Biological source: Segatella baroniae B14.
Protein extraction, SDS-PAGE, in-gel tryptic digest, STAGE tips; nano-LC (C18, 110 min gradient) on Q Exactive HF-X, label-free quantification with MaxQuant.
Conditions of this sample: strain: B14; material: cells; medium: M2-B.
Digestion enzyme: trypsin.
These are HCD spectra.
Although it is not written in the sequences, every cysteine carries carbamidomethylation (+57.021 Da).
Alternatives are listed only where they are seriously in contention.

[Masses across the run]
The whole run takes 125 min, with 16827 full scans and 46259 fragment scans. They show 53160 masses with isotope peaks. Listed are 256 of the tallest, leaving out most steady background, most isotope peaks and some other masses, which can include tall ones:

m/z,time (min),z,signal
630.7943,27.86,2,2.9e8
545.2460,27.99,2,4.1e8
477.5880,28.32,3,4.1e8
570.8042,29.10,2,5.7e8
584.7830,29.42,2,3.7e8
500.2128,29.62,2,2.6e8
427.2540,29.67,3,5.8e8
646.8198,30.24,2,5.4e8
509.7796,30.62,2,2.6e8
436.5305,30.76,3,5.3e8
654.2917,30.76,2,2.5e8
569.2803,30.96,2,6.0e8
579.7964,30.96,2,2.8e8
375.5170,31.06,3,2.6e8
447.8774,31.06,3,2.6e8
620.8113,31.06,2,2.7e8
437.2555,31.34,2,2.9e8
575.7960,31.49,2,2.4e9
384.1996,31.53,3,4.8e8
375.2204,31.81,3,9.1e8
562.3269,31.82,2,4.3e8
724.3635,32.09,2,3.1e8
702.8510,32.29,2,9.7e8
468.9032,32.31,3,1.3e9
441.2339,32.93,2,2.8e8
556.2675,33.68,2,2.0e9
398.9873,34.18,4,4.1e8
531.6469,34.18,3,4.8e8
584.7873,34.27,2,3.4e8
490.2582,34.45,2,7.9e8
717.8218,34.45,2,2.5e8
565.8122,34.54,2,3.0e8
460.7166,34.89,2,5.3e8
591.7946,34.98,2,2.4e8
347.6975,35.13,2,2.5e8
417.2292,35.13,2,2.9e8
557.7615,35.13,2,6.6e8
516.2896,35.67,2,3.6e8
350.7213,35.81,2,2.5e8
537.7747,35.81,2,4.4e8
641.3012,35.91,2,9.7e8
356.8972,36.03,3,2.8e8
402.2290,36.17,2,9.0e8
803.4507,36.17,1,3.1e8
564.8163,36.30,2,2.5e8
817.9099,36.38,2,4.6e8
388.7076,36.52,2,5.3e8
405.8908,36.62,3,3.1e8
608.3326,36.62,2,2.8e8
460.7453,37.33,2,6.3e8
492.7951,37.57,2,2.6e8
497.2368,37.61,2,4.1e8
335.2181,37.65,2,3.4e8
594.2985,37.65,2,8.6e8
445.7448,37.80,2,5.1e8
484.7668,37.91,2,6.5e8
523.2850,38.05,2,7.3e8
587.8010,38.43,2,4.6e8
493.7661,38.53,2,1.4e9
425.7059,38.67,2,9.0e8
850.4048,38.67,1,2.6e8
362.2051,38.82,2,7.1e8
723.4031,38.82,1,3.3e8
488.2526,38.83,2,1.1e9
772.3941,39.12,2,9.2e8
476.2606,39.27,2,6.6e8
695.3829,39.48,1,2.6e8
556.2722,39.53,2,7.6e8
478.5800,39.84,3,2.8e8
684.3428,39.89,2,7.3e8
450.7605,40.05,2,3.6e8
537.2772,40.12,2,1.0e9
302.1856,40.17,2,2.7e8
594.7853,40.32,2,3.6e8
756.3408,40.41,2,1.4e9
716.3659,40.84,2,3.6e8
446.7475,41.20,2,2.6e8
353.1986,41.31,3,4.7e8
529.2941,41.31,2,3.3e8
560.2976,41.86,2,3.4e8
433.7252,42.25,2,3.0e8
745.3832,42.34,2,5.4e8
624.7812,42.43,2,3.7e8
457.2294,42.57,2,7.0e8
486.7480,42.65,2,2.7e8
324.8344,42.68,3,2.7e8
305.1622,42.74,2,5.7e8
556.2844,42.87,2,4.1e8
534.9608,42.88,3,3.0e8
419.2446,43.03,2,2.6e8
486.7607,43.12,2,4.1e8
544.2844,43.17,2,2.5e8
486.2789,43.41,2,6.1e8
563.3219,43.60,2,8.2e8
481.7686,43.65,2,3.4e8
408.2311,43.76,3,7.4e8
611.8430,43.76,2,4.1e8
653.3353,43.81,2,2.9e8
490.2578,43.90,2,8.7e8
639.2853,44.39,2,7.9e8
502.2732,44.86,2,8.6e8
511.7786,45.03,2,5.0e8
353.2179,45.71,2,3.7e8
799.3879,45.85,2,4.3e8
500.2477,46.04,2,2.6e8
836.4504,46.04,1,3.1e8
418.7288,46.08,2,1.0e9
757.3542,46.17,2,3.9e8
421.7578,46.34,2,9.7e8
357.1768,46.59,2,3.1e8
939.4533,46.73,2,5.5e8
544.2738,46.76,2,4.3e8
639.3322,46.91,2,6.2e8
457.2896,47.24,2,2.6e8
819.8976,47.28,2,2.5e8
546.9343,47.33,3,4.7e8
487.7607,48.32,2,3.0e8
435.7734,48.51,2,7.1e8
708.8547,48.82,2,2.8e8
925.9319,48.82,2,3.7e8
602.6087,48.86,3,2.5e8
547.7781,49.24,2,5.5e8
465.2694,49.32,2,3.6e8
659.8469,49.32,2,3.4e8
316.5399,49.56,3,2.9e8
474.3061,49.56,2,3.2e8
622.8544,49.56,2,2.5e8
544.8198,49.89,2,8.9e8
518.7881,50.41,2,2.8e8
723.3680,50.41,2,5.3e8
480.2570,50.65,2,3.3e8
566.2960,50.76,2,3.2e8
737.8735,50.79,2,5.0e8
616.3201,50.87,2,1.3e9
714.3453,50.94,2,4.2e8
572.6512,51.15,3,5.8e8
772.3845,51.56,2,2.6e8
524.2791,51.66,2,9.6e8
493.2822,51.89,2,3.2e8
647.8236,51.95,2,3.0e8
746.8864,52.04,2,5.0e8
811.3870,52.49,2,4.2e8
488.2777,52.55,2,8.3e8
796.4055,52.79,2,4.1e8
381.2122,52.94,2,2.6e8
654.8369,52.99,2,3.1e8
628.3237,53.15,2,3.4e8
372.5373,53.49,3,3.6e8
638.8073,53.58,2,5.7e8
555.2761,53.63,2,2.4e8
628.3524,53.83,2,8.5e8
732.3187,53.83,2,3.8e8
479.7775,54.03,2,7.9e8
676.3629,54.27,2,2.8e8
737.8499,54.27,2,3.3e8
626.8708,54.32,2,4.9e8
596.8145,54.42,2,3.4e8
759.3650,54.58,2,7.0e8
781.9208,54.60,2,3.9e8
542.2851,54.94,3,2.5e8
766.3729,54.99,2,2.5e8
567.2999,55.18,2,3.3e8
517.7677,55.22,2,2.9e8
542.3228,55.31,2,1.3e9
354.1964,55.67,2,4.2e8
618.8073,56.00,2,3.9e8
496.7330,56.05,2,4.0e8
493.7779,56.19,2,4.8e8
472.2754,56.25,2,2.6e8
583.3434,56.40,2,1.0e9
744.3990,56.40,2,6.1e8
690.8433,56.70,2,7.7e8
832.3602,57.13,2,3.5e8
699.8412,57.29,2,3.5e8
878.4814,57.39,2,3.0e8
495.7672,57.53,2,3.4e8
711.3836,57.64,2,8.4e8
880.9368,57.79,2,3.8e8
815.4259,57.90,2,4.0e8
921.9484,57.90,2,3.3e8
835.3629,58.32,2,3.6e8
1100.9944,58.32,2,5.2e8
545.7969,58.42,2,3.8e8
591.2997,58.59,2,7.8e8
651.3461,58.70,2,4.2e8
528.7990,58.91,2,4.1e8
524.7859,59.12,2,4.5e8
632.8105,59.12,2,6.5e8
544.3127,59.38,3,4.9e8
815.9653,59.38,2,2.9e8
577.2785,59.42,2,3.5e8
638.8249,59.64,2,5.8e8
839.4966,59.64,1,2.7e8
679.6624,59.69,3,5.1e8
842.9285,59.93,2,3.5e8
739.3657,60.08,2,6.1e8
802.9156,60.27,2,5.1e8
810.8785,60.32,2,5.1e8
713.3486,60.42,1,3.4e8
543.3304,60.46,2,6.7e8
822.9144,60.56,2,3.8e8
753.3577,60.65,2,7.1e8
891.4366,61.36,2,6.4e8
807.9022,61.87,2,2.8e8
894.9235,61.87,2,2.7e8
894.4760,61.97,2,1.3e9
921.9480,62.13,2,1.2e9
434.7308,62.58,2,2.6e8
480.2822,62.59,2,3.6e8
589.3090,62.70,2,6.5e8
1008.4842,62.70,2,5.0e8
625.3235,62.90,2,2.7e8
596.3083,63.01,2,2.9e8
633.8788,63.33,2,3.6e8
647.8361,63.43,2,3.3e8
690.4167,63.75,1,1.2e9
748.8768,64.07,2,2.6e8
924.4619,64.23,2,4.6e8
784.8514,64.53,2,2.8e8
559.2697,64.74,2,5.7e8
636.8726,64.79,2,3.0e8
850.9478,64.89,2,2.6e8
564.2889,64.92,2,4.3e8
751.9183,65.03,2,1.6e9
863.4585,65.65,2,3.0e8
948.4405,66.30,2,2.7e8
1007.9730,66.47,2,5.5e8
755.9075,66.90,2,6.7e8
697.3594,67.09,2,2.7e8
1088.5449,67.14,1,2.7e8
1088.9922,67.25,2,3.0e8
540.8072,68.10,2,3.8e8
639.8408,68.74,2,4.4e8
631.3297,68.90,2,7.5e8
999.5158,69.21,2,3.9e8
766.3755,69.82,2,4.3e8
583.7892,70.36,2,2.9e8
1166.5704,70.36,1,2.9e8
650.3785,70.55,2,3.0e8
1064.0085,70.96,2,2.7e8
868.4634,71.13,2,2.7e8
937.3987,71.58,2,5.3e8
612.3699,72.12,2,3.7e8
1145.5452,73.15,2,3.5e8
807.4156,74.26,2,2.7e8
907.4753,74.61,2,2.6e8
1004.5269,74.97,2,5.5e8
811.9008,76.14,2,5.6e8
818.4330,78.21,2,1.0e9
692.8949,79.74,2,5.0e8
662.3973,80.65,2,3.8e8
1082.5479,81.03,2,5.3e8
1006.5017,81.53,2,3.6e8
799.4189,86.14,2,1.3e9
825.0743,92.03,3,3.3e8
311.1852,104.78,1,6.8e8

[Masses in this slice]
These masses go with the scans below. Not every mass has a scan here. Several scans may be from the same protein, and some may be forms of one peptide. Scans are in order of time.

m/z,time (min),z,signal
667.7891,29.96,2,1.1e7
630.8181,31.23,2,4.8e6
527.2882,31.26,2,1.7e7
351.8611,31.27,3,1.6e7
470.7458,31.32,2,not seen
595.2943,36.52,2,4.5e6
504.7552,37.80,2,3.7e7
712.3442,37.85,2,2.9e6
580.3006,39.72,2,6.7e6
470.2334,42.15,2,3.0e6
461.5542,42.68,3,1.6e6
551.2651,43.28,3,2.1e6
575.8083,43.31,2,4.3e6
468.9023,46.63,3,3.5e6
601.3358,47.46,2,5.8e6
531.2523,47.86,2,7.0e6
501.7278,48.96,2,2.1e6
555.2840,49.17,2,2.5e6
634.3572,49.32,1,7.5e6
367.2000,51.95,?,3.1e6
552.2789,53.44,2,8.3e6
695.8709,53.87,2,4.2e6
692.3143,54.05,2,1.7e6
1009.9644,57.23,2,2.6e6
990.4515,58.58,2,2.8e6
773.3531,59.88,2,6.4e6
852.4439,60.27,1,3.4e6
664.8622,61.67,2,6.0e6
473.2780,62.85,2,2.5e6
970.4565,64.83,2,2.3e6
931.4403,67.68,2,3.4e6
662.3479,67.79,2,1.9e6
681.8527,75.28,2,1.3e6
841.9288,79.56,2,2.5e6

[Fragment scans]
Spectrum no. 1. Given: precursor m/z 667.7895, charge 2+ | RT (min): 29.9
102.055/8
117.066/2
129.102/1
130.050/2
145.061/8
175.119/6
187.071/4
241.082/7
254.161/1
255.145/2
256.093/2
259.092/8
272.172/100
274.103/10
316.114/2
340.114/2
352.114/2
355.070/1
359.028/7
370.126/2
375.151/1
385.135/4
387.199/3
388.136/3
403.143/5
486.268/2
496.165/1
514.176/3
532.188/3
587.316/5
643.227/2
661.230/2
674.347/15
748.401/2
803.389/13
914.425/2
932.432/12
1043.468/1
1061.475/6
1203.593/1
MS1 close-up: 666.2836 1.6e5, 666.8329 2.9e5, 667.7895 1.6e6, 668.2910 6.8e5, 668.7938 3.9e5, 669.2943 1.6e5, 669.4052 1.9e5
Labelled peaks: {"y1": 175.12, "y2": 272.17, "y3": 387.20, "y4": 486.27, "y5": 587.32, "y6": 674.35, "y7": 803.39, "y8": 932.43, "y9": 1061.48, "b2": 145.06, "b3": 274.10, "b4": 403.14, "b5": 532.19, "b6": 661.23, "y2-H2O": 254.16, "y2-NH3": 255.15, "y8-H2O": 914.43, "y9-H2O": 1043.47, "b3-H2O": 256.09, "b4-H2O": 385.14, "b5-H2O": 514.18, "a2": 117.07, "a4": 375.15, "internal GE": 187.07, "internal EE-H2O": 241.08, "internal EE": 259.09, "internal GEE": 316.11, "internal EEE-H2O": 370.13, "internal EEE": 388.14, "Imm-E": 102.06}
ID: SGEEEESTVDPR (99%)
Source protein: Uncharacterized protein (PBR_1591, D8DVJ2, Segatella baroniae)

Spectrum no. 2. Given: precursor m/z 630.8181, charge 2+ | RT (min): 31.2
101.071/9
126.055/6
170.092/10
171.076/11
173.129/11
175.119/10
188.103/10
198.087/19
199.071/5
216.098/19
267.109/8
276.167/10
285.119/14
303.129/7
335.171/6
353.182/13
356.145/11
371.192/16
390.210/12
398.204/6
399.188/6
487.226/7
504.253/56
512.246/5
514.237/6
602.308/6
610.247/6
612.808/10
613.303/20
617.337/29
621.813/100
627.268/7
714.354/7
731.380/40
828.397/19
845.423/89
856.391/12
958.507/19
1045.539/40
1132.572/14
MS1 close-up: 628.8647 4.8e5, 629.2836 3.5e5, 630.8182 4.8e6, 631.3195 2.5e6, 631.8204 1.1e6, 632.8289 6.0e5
Labelled peaks: {"y1": 175.12, "y2": 276.17, "y3": 390.21, "y4": 504.25, "y5": 617.34, "y6": 731.38, "y7": 845.42, "y8": 958.51, "y9": 1045.54, "y10": 1132.57, "b2": 216.10, "b3": 303.13, "y4-NH3": 487.23, "y6-NH3": 714.35, "y7-NH3": 828.40, "b2-H2O": 198.09, "b2-NH3": 199.07, "b3-H2O": 285.12, "b4-H2O": 398.20, "b4-NH3": 399.19, "b5-H2O": 512.25, "b6-NH3": 627.27, "a1": 101.07, "a2": 188.10, "parent-H2O 2+": 621.81}
ID: QSSINNINNTR (99%)
Source protein: Uncharacterized protein (PBR_1497, D8DTR3, Segatella baroniae)

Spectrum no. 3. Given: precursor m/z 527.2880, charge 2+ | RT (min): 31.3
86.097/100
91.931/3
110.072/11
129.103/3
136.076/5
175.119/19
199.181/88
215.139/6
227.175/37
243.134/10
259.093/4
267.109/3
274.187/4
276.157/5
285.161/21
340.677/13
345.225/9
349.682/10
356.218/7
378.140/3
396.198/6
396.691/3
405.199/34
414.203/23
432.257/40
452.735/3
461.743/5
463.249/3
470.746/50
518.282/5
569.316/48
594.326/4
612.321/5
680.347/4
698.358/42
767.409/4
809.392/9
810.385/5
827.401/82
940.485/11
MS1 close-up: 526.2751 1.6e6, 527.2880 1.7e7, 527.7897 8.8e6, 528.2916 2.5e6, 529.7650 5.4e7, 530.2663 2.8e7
Labelled peaks: {"y1": 175.12, "y2": 274.19, "y3": 345.23, "y4": 432.26, "y5": 569.32, "y5 2+": 285.16, "y6": 698.36, "y6 2+": 349.68, "y7": 827.40, "y7 2+": 414.20, "y8": 940.49, "y8 2+": 470.75, "b2": 227.18, "b3": 356.22, "y5-H2O 2+": 276.16, "y6-H2O": 680.35, "y6-H2O 2+": 340.68, "y7-H2O": 809.39, "y7-H2O 2+": 405.20, "y8-H2O 2+": 461.74, "a2": 199.18, "parent-H2O 2+": 518.28, "internal LE-CO": 215.14, "internal LE": 243.13, "internal EE": 259.09, "internal EH": 267.11, "Imm-L/I": 86.10, "Imm-H": 110.07}
ID: LLEEHSAVR (99%)
Source protein: Uncharacterized protein (PBR_1591, D8DVJ2, Segatella baroniae)

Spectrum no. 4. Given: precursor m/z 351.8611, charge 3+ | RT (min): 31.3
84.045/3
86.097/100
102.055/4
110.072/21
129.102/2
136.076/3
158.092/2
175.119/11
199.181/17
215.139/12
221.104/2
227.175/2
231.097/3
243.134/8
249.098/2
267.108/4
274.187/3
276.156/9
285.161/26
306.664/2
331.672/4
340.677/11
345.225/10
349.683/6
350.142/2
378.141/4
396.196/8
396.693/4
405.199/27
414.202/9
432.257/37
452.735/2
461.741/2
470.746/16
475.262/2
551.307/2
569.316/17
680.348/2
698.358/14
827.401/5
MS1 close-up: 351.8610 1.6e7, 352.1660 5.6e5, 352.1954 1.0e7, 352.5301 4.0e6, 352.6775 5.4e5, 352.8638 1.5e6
Same neutral mass as scan 3, in a different charge state and at about the same time. Shared peaks include that scan's y4, y5, y5 2+, y6, y6 2+, y7, y7 2+ and y8 2+.
Labelled peaks: {"y1": 175.12, "y2": 274.19, "y3": 345.23, "y4": 432.26, "y5": 569.32, "y5 2+": 285.16, "y6": 698.36, "y6 2+": 349.68, "y7": 827.40, "y7 2+": 414.20, "y8 2+": 470.75, "b2": 227.18, "y1-NH3": 158.09, "y5-H2O": 551.31, "y5-H2O 2+": 276.16, "y6-H2O": 680.35, "y6-H2O 2+": 340.68, "y7-H2O 2+": 405.20, "y8-H2O 2+": 461.74, "a2": 199.18, "internal LE-CO": 215.14, "internal LE": 243.13, "internal EH-H2O": 249.10, "internal EH": 267.11, "Imm-E-H2O": 84.05, "Imm-L/I": 86.10, "Imm-E": 102.06, "Imm-H": 110.07}
ID: LLEEHSAVR (99%)
Source protein: Uncharacterized protein (PBR_1591, D8DVJ2, Segatella baroniae)

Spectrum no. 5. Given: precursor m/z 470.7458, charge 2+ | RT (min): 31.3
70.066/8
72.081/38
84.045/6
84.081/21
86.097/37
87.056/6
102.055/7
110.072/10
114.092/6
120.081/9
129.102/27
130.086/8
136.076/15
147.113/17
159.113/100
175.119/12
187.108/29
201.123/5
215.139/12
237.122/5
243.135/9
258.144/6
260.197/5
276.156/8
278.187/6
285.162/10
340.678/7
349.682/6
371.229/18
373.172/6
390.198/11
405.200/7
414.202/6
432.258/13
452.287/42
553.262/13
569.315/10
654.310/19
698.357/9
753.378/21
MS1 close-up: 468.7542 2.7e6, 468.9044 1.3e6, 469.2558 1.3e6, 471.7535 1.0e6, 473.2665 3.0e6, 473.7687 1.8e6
Against scan 3, the neutral mass is about 113.08 Da lighter. Shared peaks include that scan's y1, y4, y5, y5 2+, y6, y6 2+ and y7 2+. Shifted by that mass: that scan's b3 to 243.14 (b2 here).
Labelled peaks: {"y1": 175.12, "y4": 432.26, "y5": 569.32, "y5 2+": 285.16, "y6": 698.36, "y6 2+": 349.68, "y7 2+": 414.20, "b2": 243.14, "y5-H2O 2+": 276.16, "y6-H2O 2+": 340.68, "y7-H2O 2+": 405.20, "a2": 215.14, "internal SAV": 258.14, "Imm-V": 72.08, "Imm-E-H2O": 84.05, "Imm-L/I": 86.10, "Imm-E": 102.06, "Imm-H": 110.07}
ID: LEEHSAVR (90%)
Source protein: Uncharacterized protein (PBR_1591, D8DVJ2, Segatella baroniae)
Likely interfering peptide: SVVTYNEK [z=2] - y1 147.11, b2 187.11, y3 390.20, y4 553.26, y5 654.31, y6 753.38

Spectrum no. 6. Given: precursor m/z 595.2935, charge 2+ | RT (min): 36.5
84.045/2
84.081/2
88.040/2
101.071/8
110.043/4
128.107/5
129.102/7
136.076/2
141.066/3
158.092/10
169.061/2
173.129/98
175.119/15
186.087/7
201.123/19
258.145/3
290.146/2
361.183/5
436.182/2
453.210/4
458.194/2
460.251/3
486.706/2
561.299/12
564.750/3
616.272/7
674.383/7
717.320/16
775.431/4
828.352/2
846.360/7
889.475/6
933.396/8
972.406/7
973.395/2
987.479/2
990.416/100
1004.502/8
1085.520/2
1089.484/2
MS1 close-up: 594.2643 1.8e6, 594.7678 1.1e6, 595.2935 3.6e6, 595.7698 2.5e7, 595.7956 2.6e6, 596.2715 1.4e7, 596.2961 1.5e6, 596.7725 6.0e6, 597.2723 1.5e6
Labelled peaks: {"y1": 175.12, "y3": 361.18, "y4": 460.25, "y5": 561.30, "y6": 674.38, "y7": 775.43, "y8": 889.48, "y9": 1004.50, "b2": 186.09, "y9-NH3": 987.48, "b2-NH3": 169.06, "a2": 158.09, "Imm-E-H2O": 84.05, "Imm-D": 88.04}
ID: NADNTITVGER (99%)
Source protein: Uncharacterized protein (PBR_1497, D8DTR3, Segatella baroniae)
Likely interfering peptide: TVGSETYYDR [z=2] - b2 201.12, b3 258.15, y2 290.15, y3 453.21, y4 616.27, y5 717.32, y6 846.36, y7 933.40, y8 990.42, y9 1089.48

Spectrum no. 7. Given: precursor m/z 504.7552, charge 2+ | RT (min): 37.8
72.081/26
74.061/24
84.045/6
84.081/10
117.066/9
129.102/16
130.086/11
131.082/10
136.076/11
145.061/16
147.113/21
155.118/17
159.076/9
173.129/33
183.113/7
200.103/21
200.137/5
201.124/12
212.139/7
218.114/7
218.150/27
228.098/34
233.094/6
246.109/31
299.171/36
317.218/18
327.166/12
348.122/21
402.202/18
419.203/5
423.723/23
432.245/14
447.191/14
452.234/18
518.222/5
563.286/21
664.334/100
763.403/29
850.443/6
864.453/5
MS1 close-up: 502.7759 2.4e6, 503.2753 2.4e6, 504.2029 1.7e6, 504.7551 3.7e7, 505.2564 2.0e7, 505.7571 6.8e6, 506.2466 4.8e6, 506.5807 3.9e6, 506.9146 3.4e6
Labelled peaks: none
ID: none found

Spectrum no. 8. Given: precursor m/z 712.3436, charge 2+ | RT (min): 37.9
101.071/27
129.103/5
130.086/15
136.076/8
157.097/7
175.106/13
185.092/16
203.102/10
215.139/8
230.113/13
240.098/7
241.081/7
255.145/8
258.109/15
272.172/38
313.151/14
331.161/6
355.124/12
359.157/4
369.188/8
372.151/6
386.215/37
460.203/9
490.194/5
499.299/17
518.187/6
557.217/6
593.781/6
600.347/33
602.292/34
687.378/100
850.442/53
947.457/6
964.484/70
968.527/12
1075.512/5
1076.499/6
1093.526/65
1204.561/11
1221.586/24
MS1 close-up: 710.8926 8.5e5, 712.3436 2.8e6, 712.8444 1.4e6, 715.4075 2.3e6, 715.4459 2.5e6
Labelled peaks: {"y2": 272.17, "y3": 386.22, "y4": 499.30, "y5": 600.35, "y6": 687.38, "y7": 850.44, "y8": 964.48, "y9": 1093.53, "y10": 1221.59, "b2": 203.10, "b3": 331.16, "b4": 460.20, "y2-NH3": 255.15, "y3-NH3": 369.19, "y8-NH3": 947.46, "y9-H2O": 1075.51, "y9-NH3": 1076.50, "y10-NH3": 1204.56, "y10-H2O 2+": 602.29, "b2-H2O": 185.09, "b3-H2O": 313.15, "b5-NH3": 557.22, "a2": 175.11, "internal TI": 215.14, "internal TQ": 230.11, "internal QE-H2O": 240.10, "internal QE": 258.11, "internal TQE": 359.16, "internal QEN": 372.15, "Imm-Q": 101.07, "Imm-Y": 136.08}
ID: TTQENYSTINPR (99%)
Source protein: Uncharacterized protein (PBR_1497, D8DTR3, Segatella baroniae)

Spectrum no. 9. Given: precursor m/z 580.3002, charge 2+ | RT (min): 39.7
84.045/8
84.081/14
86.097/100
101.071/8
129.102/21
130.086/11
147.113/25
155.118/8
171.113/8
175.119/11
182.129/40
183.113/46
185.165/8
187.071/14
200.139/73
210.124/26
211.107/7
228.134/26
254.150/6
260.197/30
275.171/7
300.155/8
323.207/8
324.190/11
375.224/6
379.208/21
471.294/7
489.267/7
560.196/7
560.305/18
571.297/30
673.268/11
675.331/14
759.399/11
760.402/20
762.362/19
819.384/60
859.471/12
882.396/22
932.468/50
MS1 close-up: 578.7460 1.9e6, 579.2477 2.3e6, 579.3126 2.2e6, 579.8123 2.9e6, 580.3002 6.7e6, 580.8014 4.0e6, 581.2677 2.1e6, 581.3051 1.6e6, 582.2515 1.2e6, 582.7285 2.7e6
Labelled peaks: {"y1": 147.11, "y2": 260.20, "y3": 375.22, "y4": 489.27, "y5": 560.31, "y6": 675.33, "y7": 762.36, "y8": 819.38, "y9": 932.47, "b2": 228.13, "y1-H2O": 129.10, "y1-NH3": 130.09, "b2-H2O": 210.12, "b2-NH3": 211.11, "b3-H2O": 323.21, "b3-NH3": 324.19, "b9-H2O": 882.40, "a1": 101.07, "a2": 200.14, "parent-H2O 2+": 571.30, "internal LG": 171.11, "internal DA": 187.07, "Imm-Q-NH3": 84.05, "Imm-K-NH3": 84.08, "Imm-L/I": 86.10}
ID: QVLGSDANDIK (99%)
Source protein: Uncharacterized protein (PBR_1497, D8DTR3, Segatella baroniae)

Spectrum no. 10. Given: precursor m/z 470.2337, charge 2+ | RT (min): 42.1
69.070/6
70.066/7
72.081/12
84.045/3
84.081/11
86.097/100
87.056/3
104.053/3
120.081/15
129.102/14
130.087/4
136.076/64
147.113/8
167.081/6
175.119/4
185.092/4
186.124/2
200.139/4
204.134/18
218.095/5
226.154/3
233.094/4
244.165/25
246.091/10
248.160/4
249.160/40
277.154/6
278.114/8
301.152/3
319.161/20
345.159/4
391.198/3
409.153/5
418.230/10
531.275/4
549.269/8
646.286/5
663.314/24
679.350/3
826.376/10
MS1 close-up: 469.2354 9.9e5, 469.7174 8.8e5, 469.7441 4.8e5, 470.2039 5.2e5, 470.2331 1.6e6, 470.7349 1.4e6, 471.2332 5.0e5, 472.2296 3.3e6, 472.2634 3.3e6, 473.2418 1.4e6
Labelled peaks: {"y1": 147.11, "y2": 204.13, "y3": 319.16, "y4": 418.23, "y5": 549.27, "y6": 663.31, "y7": 826.38, "b2": 277.15, "b3": 391.20, "y1-H2O": 129.10, "y1-NH3": 130.09, "y2-H2O": 186.12, "y3-H2O": 301.15, "y6-NH3": 646.29, "a2": 249.16, "internal NM-CO": 218.10, "internal NM": 246.09, "internal YN": 278.11, "internal NMV": 345.16, "internal YNM": 409.15, "Imm-V": 72.08, "Imm-K-NH3": 84.08, "Imm-L/I": 86.10, "Imm-N": 87.06, "Imm-M": 104.05, "Imm-Y": 136.08}
ID: IYNMVDGK (99%)
Source protein: Uncharacterized protein (PBR_1497, D8DTR3, Segatella baroniae)

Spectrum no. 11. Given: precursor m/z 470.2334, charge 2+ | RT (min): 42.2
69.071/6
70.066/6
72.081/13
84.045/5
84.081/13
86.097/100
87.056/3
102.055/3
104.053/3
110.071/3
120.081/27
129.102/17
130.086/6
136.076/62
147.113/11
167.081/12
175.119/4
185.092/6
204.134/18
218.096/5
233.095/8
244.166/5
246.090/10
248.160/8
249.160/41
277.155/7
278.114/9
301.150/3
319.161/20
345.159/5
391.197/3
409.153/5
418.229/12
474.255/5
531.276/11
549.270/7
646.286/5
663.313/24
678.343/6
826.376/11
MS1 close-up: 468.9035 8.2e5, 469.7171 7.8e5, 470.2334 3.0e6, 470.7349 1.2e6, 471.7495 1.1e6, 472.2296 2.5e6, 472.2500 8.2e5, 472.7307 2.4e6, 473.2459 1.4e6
The same precursor as scan 10 and at about the same time. The peaks in common include scan 10's b3, y1, y2, y3, y4, y5, y6 and y7.
Labelled peaks: {"y1": 147.11, "y2": 204.13, "y3": 319.16, "y4": 418.23, "y5": 549.27, "y6": 663.31, "y7": 826.38, "b2": 277.16, "b3": 391.20, "y1-H2O": 129.10, "y1-NH3": 130.09, "y3-H2O": 301.15, "y6-NH3": 646.29, "a2": 249.16, "internal NM-CO": 218.10, "internal NM": 246.09, "internal YN": 278.11, "internal NMV": 345.16, "internal YNM": 409.15, "Imm-V": 72.08, "Imm-K-NH3": 84.08, "Imm-L/I": 86.10, "Imm-N": 87.06, "Imm-M": 104.05, "Imm-Y": 136.08}
ID: IYNMVDGK (99%)
Source protein: Uncharacterized protein (PBR_1497, D8DTR3, Segatella baroniae)

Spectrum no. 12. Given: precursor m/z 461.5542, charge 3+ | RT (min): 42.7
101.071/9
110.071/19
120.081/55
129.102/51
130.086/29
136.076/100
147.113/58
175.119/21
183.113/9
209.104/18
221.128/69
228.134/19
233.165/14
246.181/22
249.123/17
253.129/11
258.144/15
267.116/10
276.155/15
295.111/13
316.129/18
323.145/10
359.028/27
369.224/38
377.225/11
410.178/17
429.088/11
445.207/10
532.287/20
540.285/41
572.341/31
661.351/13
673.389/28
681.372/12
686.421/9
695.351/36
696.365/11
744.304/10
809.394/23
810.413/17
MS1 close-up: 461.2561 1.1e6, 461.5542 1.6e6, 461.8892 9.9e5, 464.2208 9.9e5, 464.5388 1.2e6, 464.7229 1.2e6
Labelled peaks: {"y1": 147.11, "y2": 246.18, "y3": 377.23, "y4": 540.29, "y8": 810.41, "b2": 209.10, "b3": 323.15, "b4": 410.18, "b8": 744.30, "y1-H2O": 129.10, "y1-NH3": 130.09, "Imm-H": 110.07, "Imm-Y": 136.08}
ID: AHNSYGGGVYMVK (99%)
Source protein: Uncharacterized protein (PBR_1497, D8DTR3, Segatella baroniae)
Likely interfering peptide: INYYPPR [z=2] - y1 175.12, b2 228.13, y3 369.22, y4 532.29, y5 695.35, y6 809.39

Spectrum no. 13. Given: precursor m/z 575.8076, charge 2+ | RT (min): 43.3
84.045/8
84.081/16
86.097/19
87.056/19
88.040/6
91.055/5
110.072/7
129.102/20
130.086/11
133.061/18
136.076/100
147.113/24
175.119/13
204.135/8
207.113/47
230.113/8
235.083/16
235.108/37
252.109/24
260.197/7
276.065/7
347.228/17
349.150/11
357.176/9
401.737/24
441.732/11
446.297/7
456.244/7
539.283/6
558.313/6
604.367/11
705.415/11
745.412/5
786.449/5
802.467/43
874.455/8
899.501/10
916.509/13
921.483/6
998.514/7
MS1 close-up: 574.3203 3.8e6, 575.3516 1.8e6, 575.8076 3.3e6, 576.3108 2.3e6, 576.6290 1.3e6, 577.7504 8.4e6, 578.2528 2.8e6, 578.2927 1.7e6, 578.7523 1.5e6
Labelled peaks: {"y1": 147.11, "y3": 347.23, "y4": 446.30, "y6": 604.37, "y7": 705.42, "y8": 802.47, "y8 2+": 401.74, "y9": 916.51, "b2": 235.11, "b3": 349.15, "y1-H2O": 129.10, "y1-NH3": 130.09, "a2": 207.11, "internal PTSA": 357.18, "internal PTSAV": 456.24, "Imm-K-NH3": 84.08, "Imm-N": 87.06, "Imm-Y": 136.08}
ID: YANPTSAVTVK (99%)
Source protein: Uncharacterized protein (PBR_1497, D8DTR3, Segatella baroniae)

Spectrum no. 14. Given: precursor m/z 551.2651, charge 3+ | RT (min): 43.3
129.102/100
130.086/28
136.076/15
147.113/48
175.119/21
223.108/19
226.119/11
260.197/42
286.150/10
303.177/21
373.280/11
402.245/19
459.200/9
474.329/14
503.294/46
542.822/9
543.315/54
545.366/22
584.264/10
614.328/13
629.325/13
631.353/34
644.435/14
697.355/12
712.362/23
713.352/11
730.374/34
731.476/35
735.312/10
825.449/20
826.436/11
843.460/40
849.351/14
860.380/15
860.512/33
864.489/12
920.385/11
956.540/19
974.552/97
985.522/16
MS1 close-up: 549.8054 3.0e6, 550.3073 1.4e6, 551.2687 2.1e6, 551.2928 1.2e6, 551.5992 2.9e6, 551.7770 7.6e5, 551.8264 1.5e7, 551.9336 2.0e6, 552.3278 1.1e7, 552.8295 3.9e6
Labelled peaks: {"y1": 175.12, "y3": 303.18, "y4": 402.25, "y5": 503.29, "y6": 631.35, "b4": 459.20, "b6": 735.31, "b7": 849.35, "b8": 920.39, "y3-NH3": 286.15, "y6-NH3": 614.33, "a2": 223.11, "Imm-Y": 136.08}
ID: SYAHFENATQTVGAR (99%)
Source protein: Uncharacterized protein (PBR_1497, D8DTR3, Segatella baroniae)
Likely interfering peptide: KNESVATILK [z=2] - y1 147.11, y2 260.20, y3 373.28, y4 474.33, y5 545.37, b6 629.33, y6 644.44, b7 730.37, b8 843.46, y8 860.51, b9 956.54, y9 974.55

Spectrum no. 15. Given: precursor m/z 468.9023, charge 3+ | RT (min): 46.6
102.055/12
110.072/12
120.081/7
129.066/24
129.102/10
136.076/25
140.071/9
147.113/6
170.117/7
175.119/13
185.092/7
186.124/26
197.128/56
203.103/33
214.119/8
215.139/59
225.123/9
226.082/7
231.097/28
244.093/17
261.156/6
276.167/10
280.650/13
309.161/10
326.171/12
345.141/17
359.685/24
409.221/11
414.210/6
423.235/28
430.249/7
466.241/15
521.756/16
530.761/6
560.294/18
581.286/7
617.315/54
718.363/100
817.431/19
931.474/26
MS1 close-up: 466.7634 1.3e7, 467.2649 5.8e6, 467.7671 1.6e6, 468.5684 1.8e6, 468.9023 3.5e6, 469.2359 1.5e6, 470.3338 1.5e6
Labelled peaks: {"y1": 175.12, "y2": 276.17, "y3": 423.24, "y4": 560.29, "y4 2+": 280.65, "y5": 617.32, "y5 2+": 309.16, "y6": 718.36, "y6 2+": 359.69, "y7": 817.43, "y7 2+": 409.22, "y8": 931.47, "y8 2+": 466.24, "y9 2+": 530.76, "y10 2+": 581.29, "y9-H2O 2+": 521.76, "b2-H2O": 225.12, "b3-H2O": 326.17, "a1": 102.06, "a2": 215.14, "internal NV-CO": 186.12, "internal TE-CO": 203.10, "internal NV": 214.12, "internal EN-H2O": 226.08, "internal TE": 231.10, "internal EN": 244.09, "internal TEN": 345.14, "Imm-H": 110.07, "Imm-F": 120.08}
ID: EITENVTGHFTR as its M+1 isotope (99%)
Source protein: Uncharacterized protein (PBR_1497, D8DTR3, Segatella baroniae)

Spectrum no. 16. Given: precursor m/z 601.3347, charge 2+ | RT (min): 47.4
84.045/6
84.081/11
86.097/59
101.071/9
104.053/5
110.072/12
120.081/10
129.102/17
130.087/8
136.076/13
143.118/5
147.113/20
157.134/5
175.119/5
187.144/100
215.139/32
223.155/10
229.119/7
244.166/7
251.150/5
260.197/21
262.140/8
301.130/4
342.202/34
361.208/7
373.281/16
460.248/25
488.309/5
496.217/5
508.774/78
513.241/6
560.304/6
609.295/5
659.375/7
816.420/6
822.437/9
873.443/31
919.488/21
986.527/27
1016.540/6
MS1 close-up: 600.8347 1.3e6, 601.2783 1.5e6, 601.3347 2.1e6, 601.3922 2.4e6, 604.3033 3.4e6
Labelled peaks: {"y1": 147.11, "y2": 262.14, "y3": 361.21, "y7": 816.42, "y8": 873.44, "y9": 986.53, "b2": 215.14, "y1-H2O": 129.10, "y1-NH3": 130.09, "a2": 187.14, "Imm-K-NH3": 84.08, "Imm-L/I": 86.10}
ID: TIIGNNNIVDK as its M+1 isotope (98%)
Source protein: Uncharacterized protein (PBR_1497, D8DTR3, Segatella baroniae)
Likely interfering peptide: IAPPYVTQSPK [z=2] - y2 244.17, y5 560.30, y6 659.38, y7 822.44, y8 919.49, y9 1016.54

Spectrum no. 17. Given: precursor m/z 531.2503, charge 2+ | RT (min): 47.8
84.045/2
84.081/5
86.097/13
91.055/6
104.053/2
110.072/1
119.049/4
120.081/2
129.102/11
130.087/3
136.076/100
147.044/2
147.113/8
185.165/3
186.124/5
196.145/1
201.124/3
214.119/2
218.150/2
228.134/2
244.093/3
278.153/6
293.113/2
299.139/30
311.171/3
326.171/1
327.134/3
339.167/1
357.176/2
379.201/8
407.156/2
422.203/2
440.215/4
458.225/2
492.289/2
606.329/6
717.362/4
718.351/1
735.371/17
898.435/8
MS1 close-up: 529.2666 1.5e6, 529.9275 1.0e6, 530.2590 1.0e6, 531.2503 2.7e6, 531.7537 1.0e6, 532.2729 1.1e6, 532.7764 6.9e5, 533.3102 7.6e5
Labelled peaks: {"y1": 147.11, "y2": 278.15, "y3": 379.20, "y4": 492.29, "y5": 606.33, "y6": 735.37, "y7": 898.44, "b2": 327.13, "y1-H2O": 129.10, "y1-NH3": 130.09, "y6-H2O": 717.36, "y6-NH3": 718.35, "a2": 299.14, "internal NL": 228.13, "internal EN": 244.09, "internal YE": 293.11, "internal ENL-H2O": 339.17, "internal ENL": 357.18, "internal YEN": 407.16, "internal ENLT": 458.23, "Imm-E-H2O": 84.05, "Imm-K-NH3": 84.08, "Imm-L/I": 86.10, "Imm-M": 104.05, "Imm-Y": 136.08}
ID: YYENLTMK (99%)
Source protein: Uncharacterized protein (PBR_1497, D8DTR3, Segatella baroniae)

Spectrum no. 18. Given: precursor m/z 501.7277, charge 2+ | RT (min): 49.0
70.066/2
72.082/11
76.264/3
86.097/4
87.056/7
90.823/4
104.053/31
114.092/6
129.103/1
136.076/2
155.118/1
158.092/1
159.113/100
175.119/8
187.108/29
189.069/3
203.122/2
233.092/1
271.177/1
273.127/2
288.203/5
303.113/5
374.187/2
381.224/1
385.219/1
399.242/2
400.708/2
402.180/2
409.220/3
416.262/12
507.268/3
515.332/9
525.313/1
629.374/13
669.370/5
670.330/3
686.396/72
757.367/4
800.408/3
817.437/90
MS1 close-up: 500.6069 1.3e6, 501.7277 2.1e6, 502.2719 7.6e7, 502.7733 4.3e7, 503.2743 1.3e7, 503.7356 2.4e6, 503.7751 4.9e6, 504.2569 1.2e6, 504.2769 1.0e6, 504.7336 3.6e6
Labelled peaks: {"y1": 175.12, "y4": 507.27, "y5": 670.33, "y6": 757.37, "y1-NH3": 158.09, "a2": 87.06, "Imm-M": 104.05, "Imm-Y": 136.08}
ID: GGMSYANFR (80%)
Source protein: Uncharacterized protein (PBR_1497, D8DTR3, Segatella baroniae), if the peptide is right
Likely interfering peptide: SVMGNVQLR [z=2] - b2 187.11, y2 288.20, y3 416.26, y4 515.33, y5 629.37, y6 686.40, y7 817.44

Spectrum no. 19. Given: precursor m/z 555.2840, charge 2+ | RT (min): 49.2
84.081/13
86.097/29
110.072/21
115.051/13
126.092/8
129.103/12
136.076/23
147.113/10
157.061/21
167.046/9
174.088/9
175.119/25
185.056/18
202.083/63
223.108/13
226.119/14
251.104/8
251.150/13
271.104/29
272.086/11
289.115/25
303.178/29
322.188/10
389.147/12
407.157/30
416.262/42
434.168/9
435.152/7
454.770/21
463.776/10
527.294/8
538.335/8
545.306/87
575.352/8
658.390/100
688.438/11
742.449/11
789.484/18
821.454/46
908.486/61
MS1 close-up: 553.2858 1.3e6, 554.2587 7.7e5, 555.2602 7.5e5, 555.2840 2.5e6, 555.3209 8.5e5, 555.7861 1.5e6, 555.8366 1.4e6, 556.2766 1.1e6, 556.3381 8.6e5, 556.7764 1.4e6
Labelled peaks: {"y1": 175.12, "y3": 303.18, "y4": 416.26, "y5": 545.31, "y6": 658.39, "y7": 821.45, "y8": 908.49, "b2": 202.08, "b3": 289.12, "y5-H2O": 527.29, "b2-NH3": 185.06, "b3-H2O": 271.10, "b3-NH3": 272.09, "b4-H2O": 434.17, "b4-NH3": 435.15, "a2": 174.09, "internal SY-CO": 223.11, "internal SY": 251.10, "Imm-L/I": 86.10, "Imm-Y": 136.08}
ID: SNSYIEIGAR (99%)
Source protein: Uncharacterized protein (PBR_1497, D8DTR3, Segatella baroniae)

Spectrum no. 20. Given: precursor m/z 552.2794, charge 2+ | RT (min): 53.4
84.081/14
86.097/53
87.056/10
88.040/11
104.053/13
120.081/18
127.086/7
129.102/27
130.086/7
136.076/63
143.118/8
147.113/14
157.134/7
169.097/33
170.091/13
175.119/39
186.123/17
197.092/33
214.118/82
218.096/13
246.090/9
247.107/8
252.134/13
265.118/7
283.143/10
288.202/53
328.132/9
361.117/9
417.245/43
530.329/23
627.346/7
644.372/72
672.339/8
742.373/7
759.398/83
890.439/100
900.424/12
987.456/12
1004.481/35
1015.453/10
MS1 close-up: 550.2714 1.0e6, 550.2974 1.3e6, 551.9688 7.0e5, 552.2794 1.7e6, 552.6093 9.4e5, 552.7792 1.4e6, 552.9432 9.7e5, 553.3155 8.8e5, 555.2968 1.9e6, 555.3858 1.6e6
Labelled peaks: {"y1": 175.12, "y2": 288.20, "y3": 417.25, "y4": 530.33, "y5": 644.37, "y6": 759.40, "y7": 890.44, "y8": 1004.48, "b2": 214.12, "y5-NH3": 627.35, "y6-NH3": 742.37, "y8-NH3": 987.46, "b2-NH3": 197.09, "b3-NH3": 328.13, "a2": 186.12, "internal NM-CO": 218.10, "internal NM": 246.09, "internal NMD": 361.12, "Imm-L/I": 86.10, "Imm-N": 87.06, "Imm-D": 88.04, "Imm-M": 104.05}
ID: VNMDNIEIR (99%)
Source protein: Uncharacterized protein (PBR_1497, D8DTR3, Segatella baroniae)

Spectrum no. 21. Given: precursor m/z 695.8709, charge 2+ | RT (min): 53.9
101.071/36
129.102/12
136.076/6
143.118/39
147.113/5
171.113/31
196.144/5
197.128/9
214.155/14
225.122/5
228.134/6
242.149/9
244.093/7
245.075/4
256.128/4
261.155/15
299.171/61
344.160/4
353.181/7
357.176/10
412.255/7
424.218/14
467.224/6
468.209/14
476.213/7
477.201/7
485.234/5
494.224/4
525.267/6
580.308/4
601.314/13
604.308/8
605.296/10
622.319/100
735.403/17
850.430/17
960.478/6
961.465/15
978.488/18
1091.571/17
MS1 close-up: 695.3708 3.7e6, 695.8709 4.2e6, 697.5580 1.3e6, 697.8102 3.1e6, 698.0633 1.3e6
Labelled peaks: {"y1": 147.11, "y2": 261.16, "y3": 424.22, "y4": 525.27, "y5": 622.32, "y6": 735.40, "y7": 850.43, "y8": 978.49, "y9": 1091.57, "b2": 171.11, "b3": 299.17, "b4": 412.26, "y1-H2O": 129.10, "y5-H2O": 604.31, "y5-NH3": 605.30, "y8-H2O": 960.48, "y8-NH3": 961.47, "y10-H2O 2+": 601.31, "a2": 143.12, "internal QI-CO": 214.16, "internal VQ": 228.13, "internal QI": 242.15, "internal QD": 244.09, "internal IQD": 357.18, "internal PTYN": 476.21, "internal QIQD": 485.23, "Imm-Q": 101.07, "Imm-Y": 136.08}
ID: AVQIQDIPTYNK as its M+1 isotope (99%)
Source protein: Uncharacterized protein (PBR_1497, D8DTR3, Segatella baroniae)

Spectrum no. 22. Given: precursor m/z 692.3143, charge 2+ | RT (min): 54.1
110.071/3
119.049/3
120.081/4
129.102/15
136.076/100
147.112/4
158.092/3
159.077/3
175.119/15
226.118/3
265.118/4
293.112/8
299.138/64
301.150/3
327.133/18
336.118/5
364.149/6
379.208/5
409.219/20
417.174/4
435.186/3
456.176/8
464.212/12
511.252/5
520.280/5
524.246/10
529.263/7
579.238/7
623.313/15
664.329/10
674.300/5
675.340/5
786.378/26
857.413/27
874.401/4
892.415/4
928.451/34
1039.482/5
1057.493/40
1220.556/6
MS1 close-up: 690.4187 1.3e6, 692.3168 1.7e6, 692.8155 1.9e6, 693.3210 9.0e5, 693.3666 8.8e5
Labelled peaks: {"y1": 175.12, "y3": 409.22, "y4": 524.25, "y5": 623.31, "y6": 786.38, "y7": 857.41, "y8": 928.45, "y9": 1057.49, "y10": 1220.56, "b2": 327.13, "b3": 456.18, "y1-NH3": 158.09, "y9-H2O": 1039.48, "a2": 299.14, "internal YE-CO": 265.12, "internal YE": 293.11, "internal YEA": 364.15, "internal YEAA": 435.19, "Imm-Y": 136.08}
ID: YYEAAYVDAYR (99%)
Source protein: Uncharacterized protein (PBR_1497, D8DTR3, Segatella baroniae)

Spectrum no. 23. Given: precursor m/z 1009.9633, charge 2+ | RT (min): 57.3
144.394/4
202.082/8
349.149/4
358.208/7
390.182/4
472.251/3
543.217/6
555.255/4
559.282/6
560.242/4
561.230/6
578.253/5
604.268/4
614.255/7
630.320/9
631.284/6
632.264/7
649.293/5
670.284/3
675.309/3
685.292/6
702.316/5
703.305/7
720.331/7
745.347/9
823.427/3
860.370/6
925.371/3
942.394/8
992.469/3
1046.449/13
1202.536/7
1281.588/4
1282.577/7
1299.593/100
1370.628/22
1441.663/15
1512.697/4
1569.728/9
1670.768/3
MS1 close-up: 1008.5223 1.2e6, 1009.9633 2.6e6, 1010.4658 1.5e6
Labelled peaks: {"y3": 358.21, "y4": 472.25, "y5": 559.28, "y6": 630.32, "y7": 745.35, "y8": 860.37, "y9": 1046.45, "y11": 1202.54, "y12": 1299.59, "y13": 1370.63, "y14": 1441.66, "y15": 1512.70, "y16": 1569.73, "y17": 1670.77, "b2": 202.08, "b3": 349.15, "b6": 578.25, "b7": 649.29, "b8": 720.33, "y12-H2O": 1281.59, "y12-NH3": 1282.58, "b6-H2O": 560.24, "b6-NH3": 561.23, "b7-H2O": 631.28, "b7-NH3": 632.26, "b8-H2O": 702.32, "b8-NH3": 703.31, "internal PGVWD": 555.26, "internal PGVWDD": 670.28}
ID: SNFTGAAAPGVWDDASNPNK (99%)
Source protein: Uncharacterized protein (PBR_1497, D8DTR3, Segatella baroniae)

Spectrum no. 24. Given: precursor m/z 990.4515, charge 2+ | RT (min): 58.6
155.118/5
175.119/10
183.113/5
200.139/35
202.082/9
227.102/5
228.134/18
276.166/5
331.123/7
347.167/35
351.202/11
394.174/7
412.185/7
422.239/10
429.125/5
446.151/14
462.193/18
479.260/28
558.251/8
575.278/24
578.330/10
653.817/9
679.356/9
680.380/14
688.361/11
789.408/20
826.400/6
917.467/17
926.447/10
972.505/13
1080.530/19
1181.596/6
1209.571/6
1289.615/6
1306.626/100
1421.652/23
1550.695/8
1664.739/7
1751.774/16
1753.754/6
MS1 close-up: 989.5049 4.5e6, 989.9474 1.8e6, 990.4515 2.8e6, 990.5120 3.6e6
Labelled peaks: {"y1": 175.12, "y3": 347.17, "y4": 462.19, "y5": 575.28, "y6": 688.36, "y7": 789.41, "y8": 917.47, "y9": 1080.53, "y10": 1209.57, "y11": 1306.63, "y11 2+": 653.82, "y12": 1421.65, "y13": 1550.70, "y14": 1664.74, "y15": 1751.77, "b2": 228.13, "b5": 558.25, "b4-NH3": 412.19, "a2": 200.14, "internal SN": 202.08, "internal PE": 227.10, "internal SNE": 331.12, "internal SNED": 446.15}
ID: NISNEDPEYQTIIDGDR as its M+1 isotope (99%)
Source protein: Uncharacterized protein (PBR_1497, D8DTR3, Segatella baroniae)

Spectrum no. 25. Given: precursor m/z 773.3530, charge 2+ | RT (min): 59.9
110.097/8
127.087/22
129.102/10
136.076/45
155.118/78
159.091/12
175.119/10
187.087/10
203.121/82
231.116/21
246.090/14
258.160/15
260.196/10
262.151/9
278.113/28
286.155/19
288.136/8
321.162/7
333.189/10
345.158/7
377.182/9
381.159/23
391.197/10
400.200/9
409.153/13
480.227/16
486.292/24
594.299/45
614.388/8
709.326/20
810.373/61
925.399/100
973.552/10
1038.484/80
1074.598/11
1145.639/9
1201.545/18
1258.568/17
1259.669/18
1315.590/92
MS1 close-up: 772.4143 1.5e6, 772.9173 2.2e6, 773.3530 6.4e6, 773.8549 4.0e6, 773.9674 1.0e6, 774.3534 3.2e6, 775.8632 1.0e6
Labelled peaks: {"y1": 175.12, "y2": 262.15, "y3": 333.19, "y5": 594.30, "y6": 709.33, "y7": 810.37, "y8": 925.40, "y9": 1038.48, "y10": 1201.55, "y11": 1258.57, "y12": 1315.59, "b2": 231.12, "b3": 288.14, "b4": 345.16, "a2": 203.12, "internal MGG": 246.09, "internal GGY": 278.11, "internal GGYL": 391.20, "internal MGGY": 409.15, "Imm-Y": 136.08}
ID: VMGGYLDTDNFASR (99%)
Source protein: Uncharacterized protein (PBR_1497, D8DTR3, Segatella baroniae)

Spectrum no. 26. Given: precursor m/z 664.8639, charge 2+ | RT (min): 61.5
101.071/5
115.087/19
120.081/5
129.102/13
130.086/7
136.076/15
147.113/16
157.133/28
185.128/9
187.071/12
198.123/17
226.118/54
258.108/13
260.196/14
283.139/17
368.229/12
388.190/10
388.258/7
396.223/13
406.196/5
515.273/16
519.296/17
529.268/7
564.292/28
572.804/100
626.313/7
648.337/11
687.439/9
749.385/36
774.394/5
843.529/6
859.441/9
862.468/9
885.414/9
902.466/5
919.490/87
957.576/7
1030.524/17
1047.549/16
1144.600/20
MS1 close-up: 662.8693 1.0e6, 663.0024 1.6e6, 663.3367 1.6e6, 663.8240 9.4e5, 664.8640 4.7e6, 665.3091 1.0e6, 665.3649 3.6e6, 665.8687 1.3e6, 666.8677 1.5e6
Labelled peaks: {"y1": 147.11, "y2": 260.20, "y3": 388.26, "y4": 519.30, "y5": 648.34, "y6": 749.39, "y7": 862.47, "y8": 919.49, "y9": 1047.55, "y10": 1144.60, "y10 2+": 572.80, "b2": 185.13, "y1-H2O": 129.10, "y1-NH3": 130.09, "y8-NH3": 902.47, "y9-NH3": 1030.52, "y9-H2O 2+": 515.27, "y10-NH3 2+": 564.29, "a2": 157.13, "internal PQ-CO": 198.12, "internal PQ": 226.12, "internal PQG": 283.14, "internal LPQG": 396.22, "internal PQGITE": 626.31, "Imm-Q": 101.07}
ID: ALPQGITEMQLK (99%)
Source protein: Uncharacterized protein (PBR_1591, D8DVJ2, Segatella baroniae)

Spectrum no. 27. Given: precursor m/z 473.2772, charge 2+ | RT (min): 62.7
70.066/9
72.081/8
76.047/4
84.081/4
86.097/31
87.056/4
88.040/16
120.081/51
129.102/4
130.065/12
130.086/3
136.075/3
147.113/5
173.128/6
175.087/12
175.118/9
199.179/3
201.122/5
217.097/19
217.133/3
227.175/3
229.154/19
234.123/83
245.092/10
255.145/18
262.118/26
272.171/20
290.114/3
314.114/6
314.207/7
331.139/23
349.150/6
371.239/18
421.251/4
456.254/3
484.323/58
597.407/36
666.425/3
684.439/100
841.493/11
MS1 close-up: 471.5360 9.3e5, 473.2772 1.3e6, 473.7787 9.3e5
Labelled peaks: {"y1": 175.12, "y2": 272.17, "y3": 371.24, "y4": 484.32, "y5": 597.41, "y6": 684.44, "b2": 262.12, "b3": 349.15, "y2-NH3": 255.15, "y6-H2O": 666.43, "b2-NH3": 245.09, "b3-H2O": 331.14, "a1": 87.06, "a2": 234.12, "internal SI-CO": 173.13, "internal II-CO": 199.18, "internal SI": 201.12, "internal II": 227.18, "internal SII": 314.21, "Imm-P": 70.07, "Imm-V": 72.08, "Imm-L/I": 86.10, "Imm-F": 120.08}
ID: NFSIIVPR (99%)
Source protein: Uncharacterized protein (PBR_1497, D8DTR3, Segatella baroniae)

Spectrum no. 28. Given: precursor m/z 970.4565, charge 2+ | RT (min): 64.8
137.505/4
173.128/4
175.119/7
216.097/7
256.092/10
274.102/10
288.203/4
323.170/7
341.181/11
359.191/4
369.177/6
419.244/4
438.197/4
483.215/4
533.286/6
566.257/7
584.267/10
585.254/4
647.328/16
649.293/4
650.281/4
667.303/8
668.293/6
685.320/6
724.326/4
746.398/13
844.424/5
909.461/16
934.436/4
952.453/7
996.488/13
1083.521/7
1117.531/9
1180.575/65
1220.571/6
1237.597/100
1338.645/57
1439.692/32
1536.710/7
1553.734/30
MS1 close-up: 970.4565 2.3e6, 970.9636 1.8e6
Labelled peaks: {"y1": 175.12, "y2": 288.20, "y3": 419.24, "y4": 533.29, "y5": 647.33, "y6": 746.40, "y7": 909.46, "y8": 996.49, "y9": 1083.52, "y10": 1180.58, "y11": 1237.60, "y12": 1338.65, "y13": 1439.69, "y14": 1553.73, "b3": 274.10, "y11-NH3": 1220.57, "y14-NH3": 1536.71, "b3-H2O": 256.09, "b4-H2O": 369.18, "b5-H2O": 483.22, "b6-H2O": 584.27, "b6-NH3": 585.25, "b7-H2O": 685.32, "internal NT": 216.10}
ID: EGSINTTGPSSYVNNMLR (90%)
Source protein: Uncharacterized protein (PBR_1497, D8DTR3, Segatella baroniae)

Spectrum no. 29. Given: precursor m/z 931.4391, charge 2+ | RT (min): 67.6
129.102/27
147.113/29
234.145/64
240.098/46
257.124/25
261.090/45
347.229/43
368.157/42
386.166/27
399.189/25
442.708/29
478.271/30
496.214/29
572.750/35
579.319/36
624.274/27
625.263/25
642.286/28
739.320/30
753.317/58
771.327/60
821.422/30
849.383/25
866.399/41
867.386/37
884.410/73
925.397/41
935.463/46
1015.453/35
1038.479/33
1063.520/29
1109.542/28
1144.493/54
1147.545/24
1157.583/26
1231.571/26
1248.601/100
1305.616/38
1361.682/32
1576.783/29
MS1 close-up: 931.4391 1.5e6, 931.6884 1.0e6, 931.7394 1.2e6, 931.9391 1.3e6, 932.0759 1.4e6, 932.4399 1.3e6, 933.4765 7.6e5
Labelled peaks: {"y1": 147.11, "y10": 1147.55, "y11": 1248.60, "y12": 1305.62, "y1-H2O": 129.10, "y11-NH3": 1231.57, "b17-H2O 2+": 849.38}
ID: DALDAAGTGSDIAHWSFK (60%)
Source protein: Uncharacterized protein (PBR_1497, D8DTR3, Segatella baroniae), if the peptide is right

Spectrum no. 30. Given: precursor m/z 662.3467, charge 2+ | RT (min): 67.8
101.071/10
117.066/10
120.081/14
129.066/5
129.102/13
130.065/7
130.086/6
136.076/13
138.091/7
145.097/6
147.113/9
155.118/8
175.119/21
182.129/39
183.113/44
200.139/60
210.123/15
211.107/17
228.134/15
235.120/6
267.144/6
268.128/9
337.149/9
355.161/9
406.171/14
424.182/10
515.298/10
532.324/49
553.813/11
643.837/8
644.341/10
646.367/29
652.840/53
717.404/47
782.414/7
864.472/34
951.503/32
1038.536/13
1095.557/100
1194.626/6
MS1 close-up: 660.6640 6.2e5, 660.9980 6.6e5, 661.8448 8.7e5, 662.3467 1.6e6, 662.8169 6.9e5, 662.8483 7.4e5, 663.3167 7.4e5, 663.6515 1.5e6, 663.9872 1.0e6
Labelled peaks: {"y1": 175.12, "y4": 532.32, "y5": 646.37, "y6": 717.40, "y7": 864.47, "y8": 951.50, "y9": 1038.54, "y10": 1095.56, "y11": 1194.63, "b2": 228.13, "y4-NH3": 515.30, "b2-H2O": 210.12, "b2-NH3": 211.11, "b3-H2O": 267.14, "b3-NH3": 268.13, "b4-NH3": 355.16, "a1": 101.07, "a2": 200.14, "parent-H2O 2+": 652.84, "Imm-F": 120.08}
ID: QVGSSFANPFLR as its M+1 isotope (99%)
Source protein: Uncharacterized protein (PBR_1497, D8DTR3, Segatella baroniae)

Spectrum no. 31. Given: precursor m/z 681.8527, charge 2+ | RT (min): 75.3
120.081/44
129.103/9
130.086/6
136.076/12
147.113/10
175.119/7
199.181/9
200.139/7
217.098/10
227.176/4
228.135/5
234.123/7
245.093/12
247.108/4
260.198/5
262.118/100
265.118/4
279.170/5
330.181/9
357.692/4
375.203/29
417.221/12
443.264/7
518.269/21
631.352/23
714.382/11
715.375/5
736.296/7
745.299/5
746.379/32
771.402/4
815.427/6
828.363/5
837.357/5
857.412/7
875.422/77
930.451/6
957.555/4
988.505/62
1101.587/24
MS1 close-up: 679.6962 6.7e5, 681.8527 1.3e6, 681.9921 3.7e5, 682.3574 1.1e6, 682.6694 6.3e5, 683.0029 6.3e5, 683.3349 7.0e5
Labelled peaks: {"y1": 175.12, "y4": 417.22, "y5": 518.27, "y6": 631.35, "y7": 746.38, "y8": 875.42, "y9": 988.51, "y10": 1101.59, "b2": 262.12, "b3": 375.20, "y8-H2O": 857.41, "b2-NH3": 245.09, "a2": 234.12, "internal II-CO": 199.18, "internal NI-CO": 200.14, "internal II": 227.18, "internal NI": 228.14, "Imm-F": 120.08}
ID: FNIIEDITGANR (99%)
Source protein: Uncharacterized protein (PBR_1497, D8DTR3, Segatella baroniae)

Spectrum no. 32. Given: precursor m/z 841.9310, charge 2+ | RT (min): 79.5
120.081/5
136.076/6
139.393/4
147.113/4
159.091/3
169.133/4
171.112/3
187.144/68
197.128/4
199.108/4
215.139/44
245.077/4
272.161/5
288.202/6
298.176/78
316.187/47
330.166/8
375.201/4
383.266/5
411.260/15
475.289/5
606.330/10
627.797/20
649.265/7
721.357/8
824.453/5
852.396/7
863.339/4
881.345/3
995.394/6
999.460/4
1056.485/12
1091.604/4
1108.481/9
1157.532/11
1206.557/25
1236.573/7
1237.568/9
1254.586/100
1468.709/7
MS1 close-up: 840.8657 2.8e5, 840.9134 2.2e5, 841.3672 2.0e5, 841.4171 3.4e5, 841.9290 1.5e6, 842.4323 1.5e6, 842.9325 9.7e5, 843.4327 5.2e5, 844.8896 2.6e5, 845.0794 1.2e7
Labelled peaks: {"y1": 147.11, "y4": 475.29, "y5": 606.33, "y6": 721.36, "y7": 852.40, "y8": 999.46, "y9": 1056.49, "y10": 1157.53, "y11": 1254.59, "y11 2+": 627.80, "y13": 1468.71, "b2": 215.14, "b3": 316.19, "y11-H2O": 1236.57, "y11-NH3": 1237.57, "b2-H2O": 197.13, "b3-H2O": 298.18, "b4-H2O": 411.26, "a2": 187.14, "internal PT-CO": 171.11, "internal PT": 199.11, "internal PTGFMD": 649.27, "Imm-F": 120.08}
ID: TITIPTGFMDMTNIK (99%)
Source protein: Uncharacterized protein (PBR_1497, D8DTR3, Segatella baroniae)

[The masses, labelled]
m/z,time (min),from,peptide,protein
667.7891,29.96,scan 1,SGEEEESTVDPR,Uncharacterized protein (D8DVJ2)
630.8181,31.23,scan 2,QSSINNINNTR,Uncharacterized protein (D8DTR3)
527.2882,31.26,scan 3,LLEEHSAVR,Uncharacterized protein (D8DVJ2)
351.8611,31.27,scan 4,LLEEHSAVR,Uncharacterized protein (D8DVJ2)
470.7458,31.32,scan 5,LEEHSAVR,Uncharacterized protein (D8DVJ2)
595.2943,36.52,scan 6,NADNTITVGER,Uncharacterized protein (D8DTR3)
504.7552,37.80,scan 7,no label,-
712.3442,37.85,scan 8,TTQENYSTINPR,Uncharacterized protein (D8DTR3)
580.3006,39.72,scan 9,QVLGSDANDIK,Uncharacterized protein (D8DTR3)
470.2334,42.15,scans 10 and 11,IYNMVDGK,Uncharacterized protein (D8DTR3)
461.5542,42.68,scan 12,AHNSYGGGVYMVK,Uncharacterized protein (D8DTR3)
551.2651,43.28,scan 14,SYAHFENATQTVGAR,Uncharacterized protein (D8DTR3)
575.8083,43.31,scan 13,YANPTSAVTVK,Uncharacterized protein (D8DTR3)
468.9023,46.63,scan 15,EITENVTGHFTR as its M+1 isotope,Uncharacterized protein (D8DTR3)
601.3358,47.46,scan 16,TIIGNNNIVDK as its M+1 isotope,Uncharacterized protein (D8DTR3)
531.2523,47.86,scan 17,YYENLTMK,Uncharacterized protein (D8DTR3)
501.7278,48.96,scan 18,GGMSYANFR (uncertain),"Uncharacterized protein (D8DTR3), if the peptide is right"
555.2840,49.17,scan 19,SNSYIEIGAR,Uncharacterized protein (D8DTR3)
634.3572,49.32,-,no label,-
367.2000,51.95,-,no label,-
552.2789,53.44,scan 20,VNMDNIEIR,Uncharacterized protein (D8DTR3)
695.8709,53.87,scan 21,AVQIQDIPTYNK as its M+1 isotope,Uncharacterized protein (D8DTR3)
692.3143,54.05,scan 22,YYEAAYVDAYR,Uncharacterized protein (D8DTR3)
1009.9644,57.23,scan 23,SNFTGAAAPGVWDDASNPNK,Uncharacterized protein (D8DTR3)
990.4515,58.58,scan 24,NISNEDPEYQTIIDGDR as its M+1 isotope,Uncharacterized protein (D8DTR3)
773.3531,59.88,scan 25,VMGGYLDTDNFASR,Uncharacterized protein (D8DTR3)
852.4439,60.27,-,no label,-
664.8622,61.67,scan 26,ALPQGITEMQLK,Uncharacterized protein (D8DVJ2)
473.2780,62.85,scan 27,NFSIIVPR,Uncharacterized protein (D8DTR3)
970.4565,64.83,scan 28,EGSINTTGPSSYVNNMLR,Uncharacterized protein (D8DTR3)
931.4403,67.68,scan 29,DALDAAGTGSDIAHWSFK (uncertain),"Uncharacterized protein (D8DTR3), if the peptide is right"
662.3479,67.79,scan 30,QVGSSFANPFLR as its M+1 isotope,Uncharacterized protein (D8DTR3)
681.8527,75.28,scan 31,FNIIEDITGANR,Uncharacterized protein (D8DTR3)
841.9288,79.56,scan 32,TITIPTGFMDMTNIK,Uncharacterized protein (D8DTR3)

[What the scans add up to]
- Scans 1, 3, 4, 5 and 26: 4 peptides of Uncharacterized protein (PBR_1591, D8DVJ2, Segatella baroniae). These scans cover residues 13-24 and 143-163 of its 174 residues.
- Scans 2, 6, 8, 9, 10, 11, 12, 13, 14, 15, 16, 17, 19, 20, 21, 22, 23, 24, 25, 27, 28, 30, 31 and 32: 23 peptides of Uncharacterized protein (PBR_1497, D8DTR3, Segatella baroniae). These scans cover residues 95-105, 211-223, 497-508, 613-630, 744-752, 888-939, 1051-1058, 1081-1097, 1160-1171, 1251-1258, 1364-1383, 1478-1488, 1542-1553, 1618-1628, 1642-1661, 1665-1678, 2005-2014, 2063-2074 and 2087-2097 of its 4092 residues. Scans 18 and 29 may belong here too.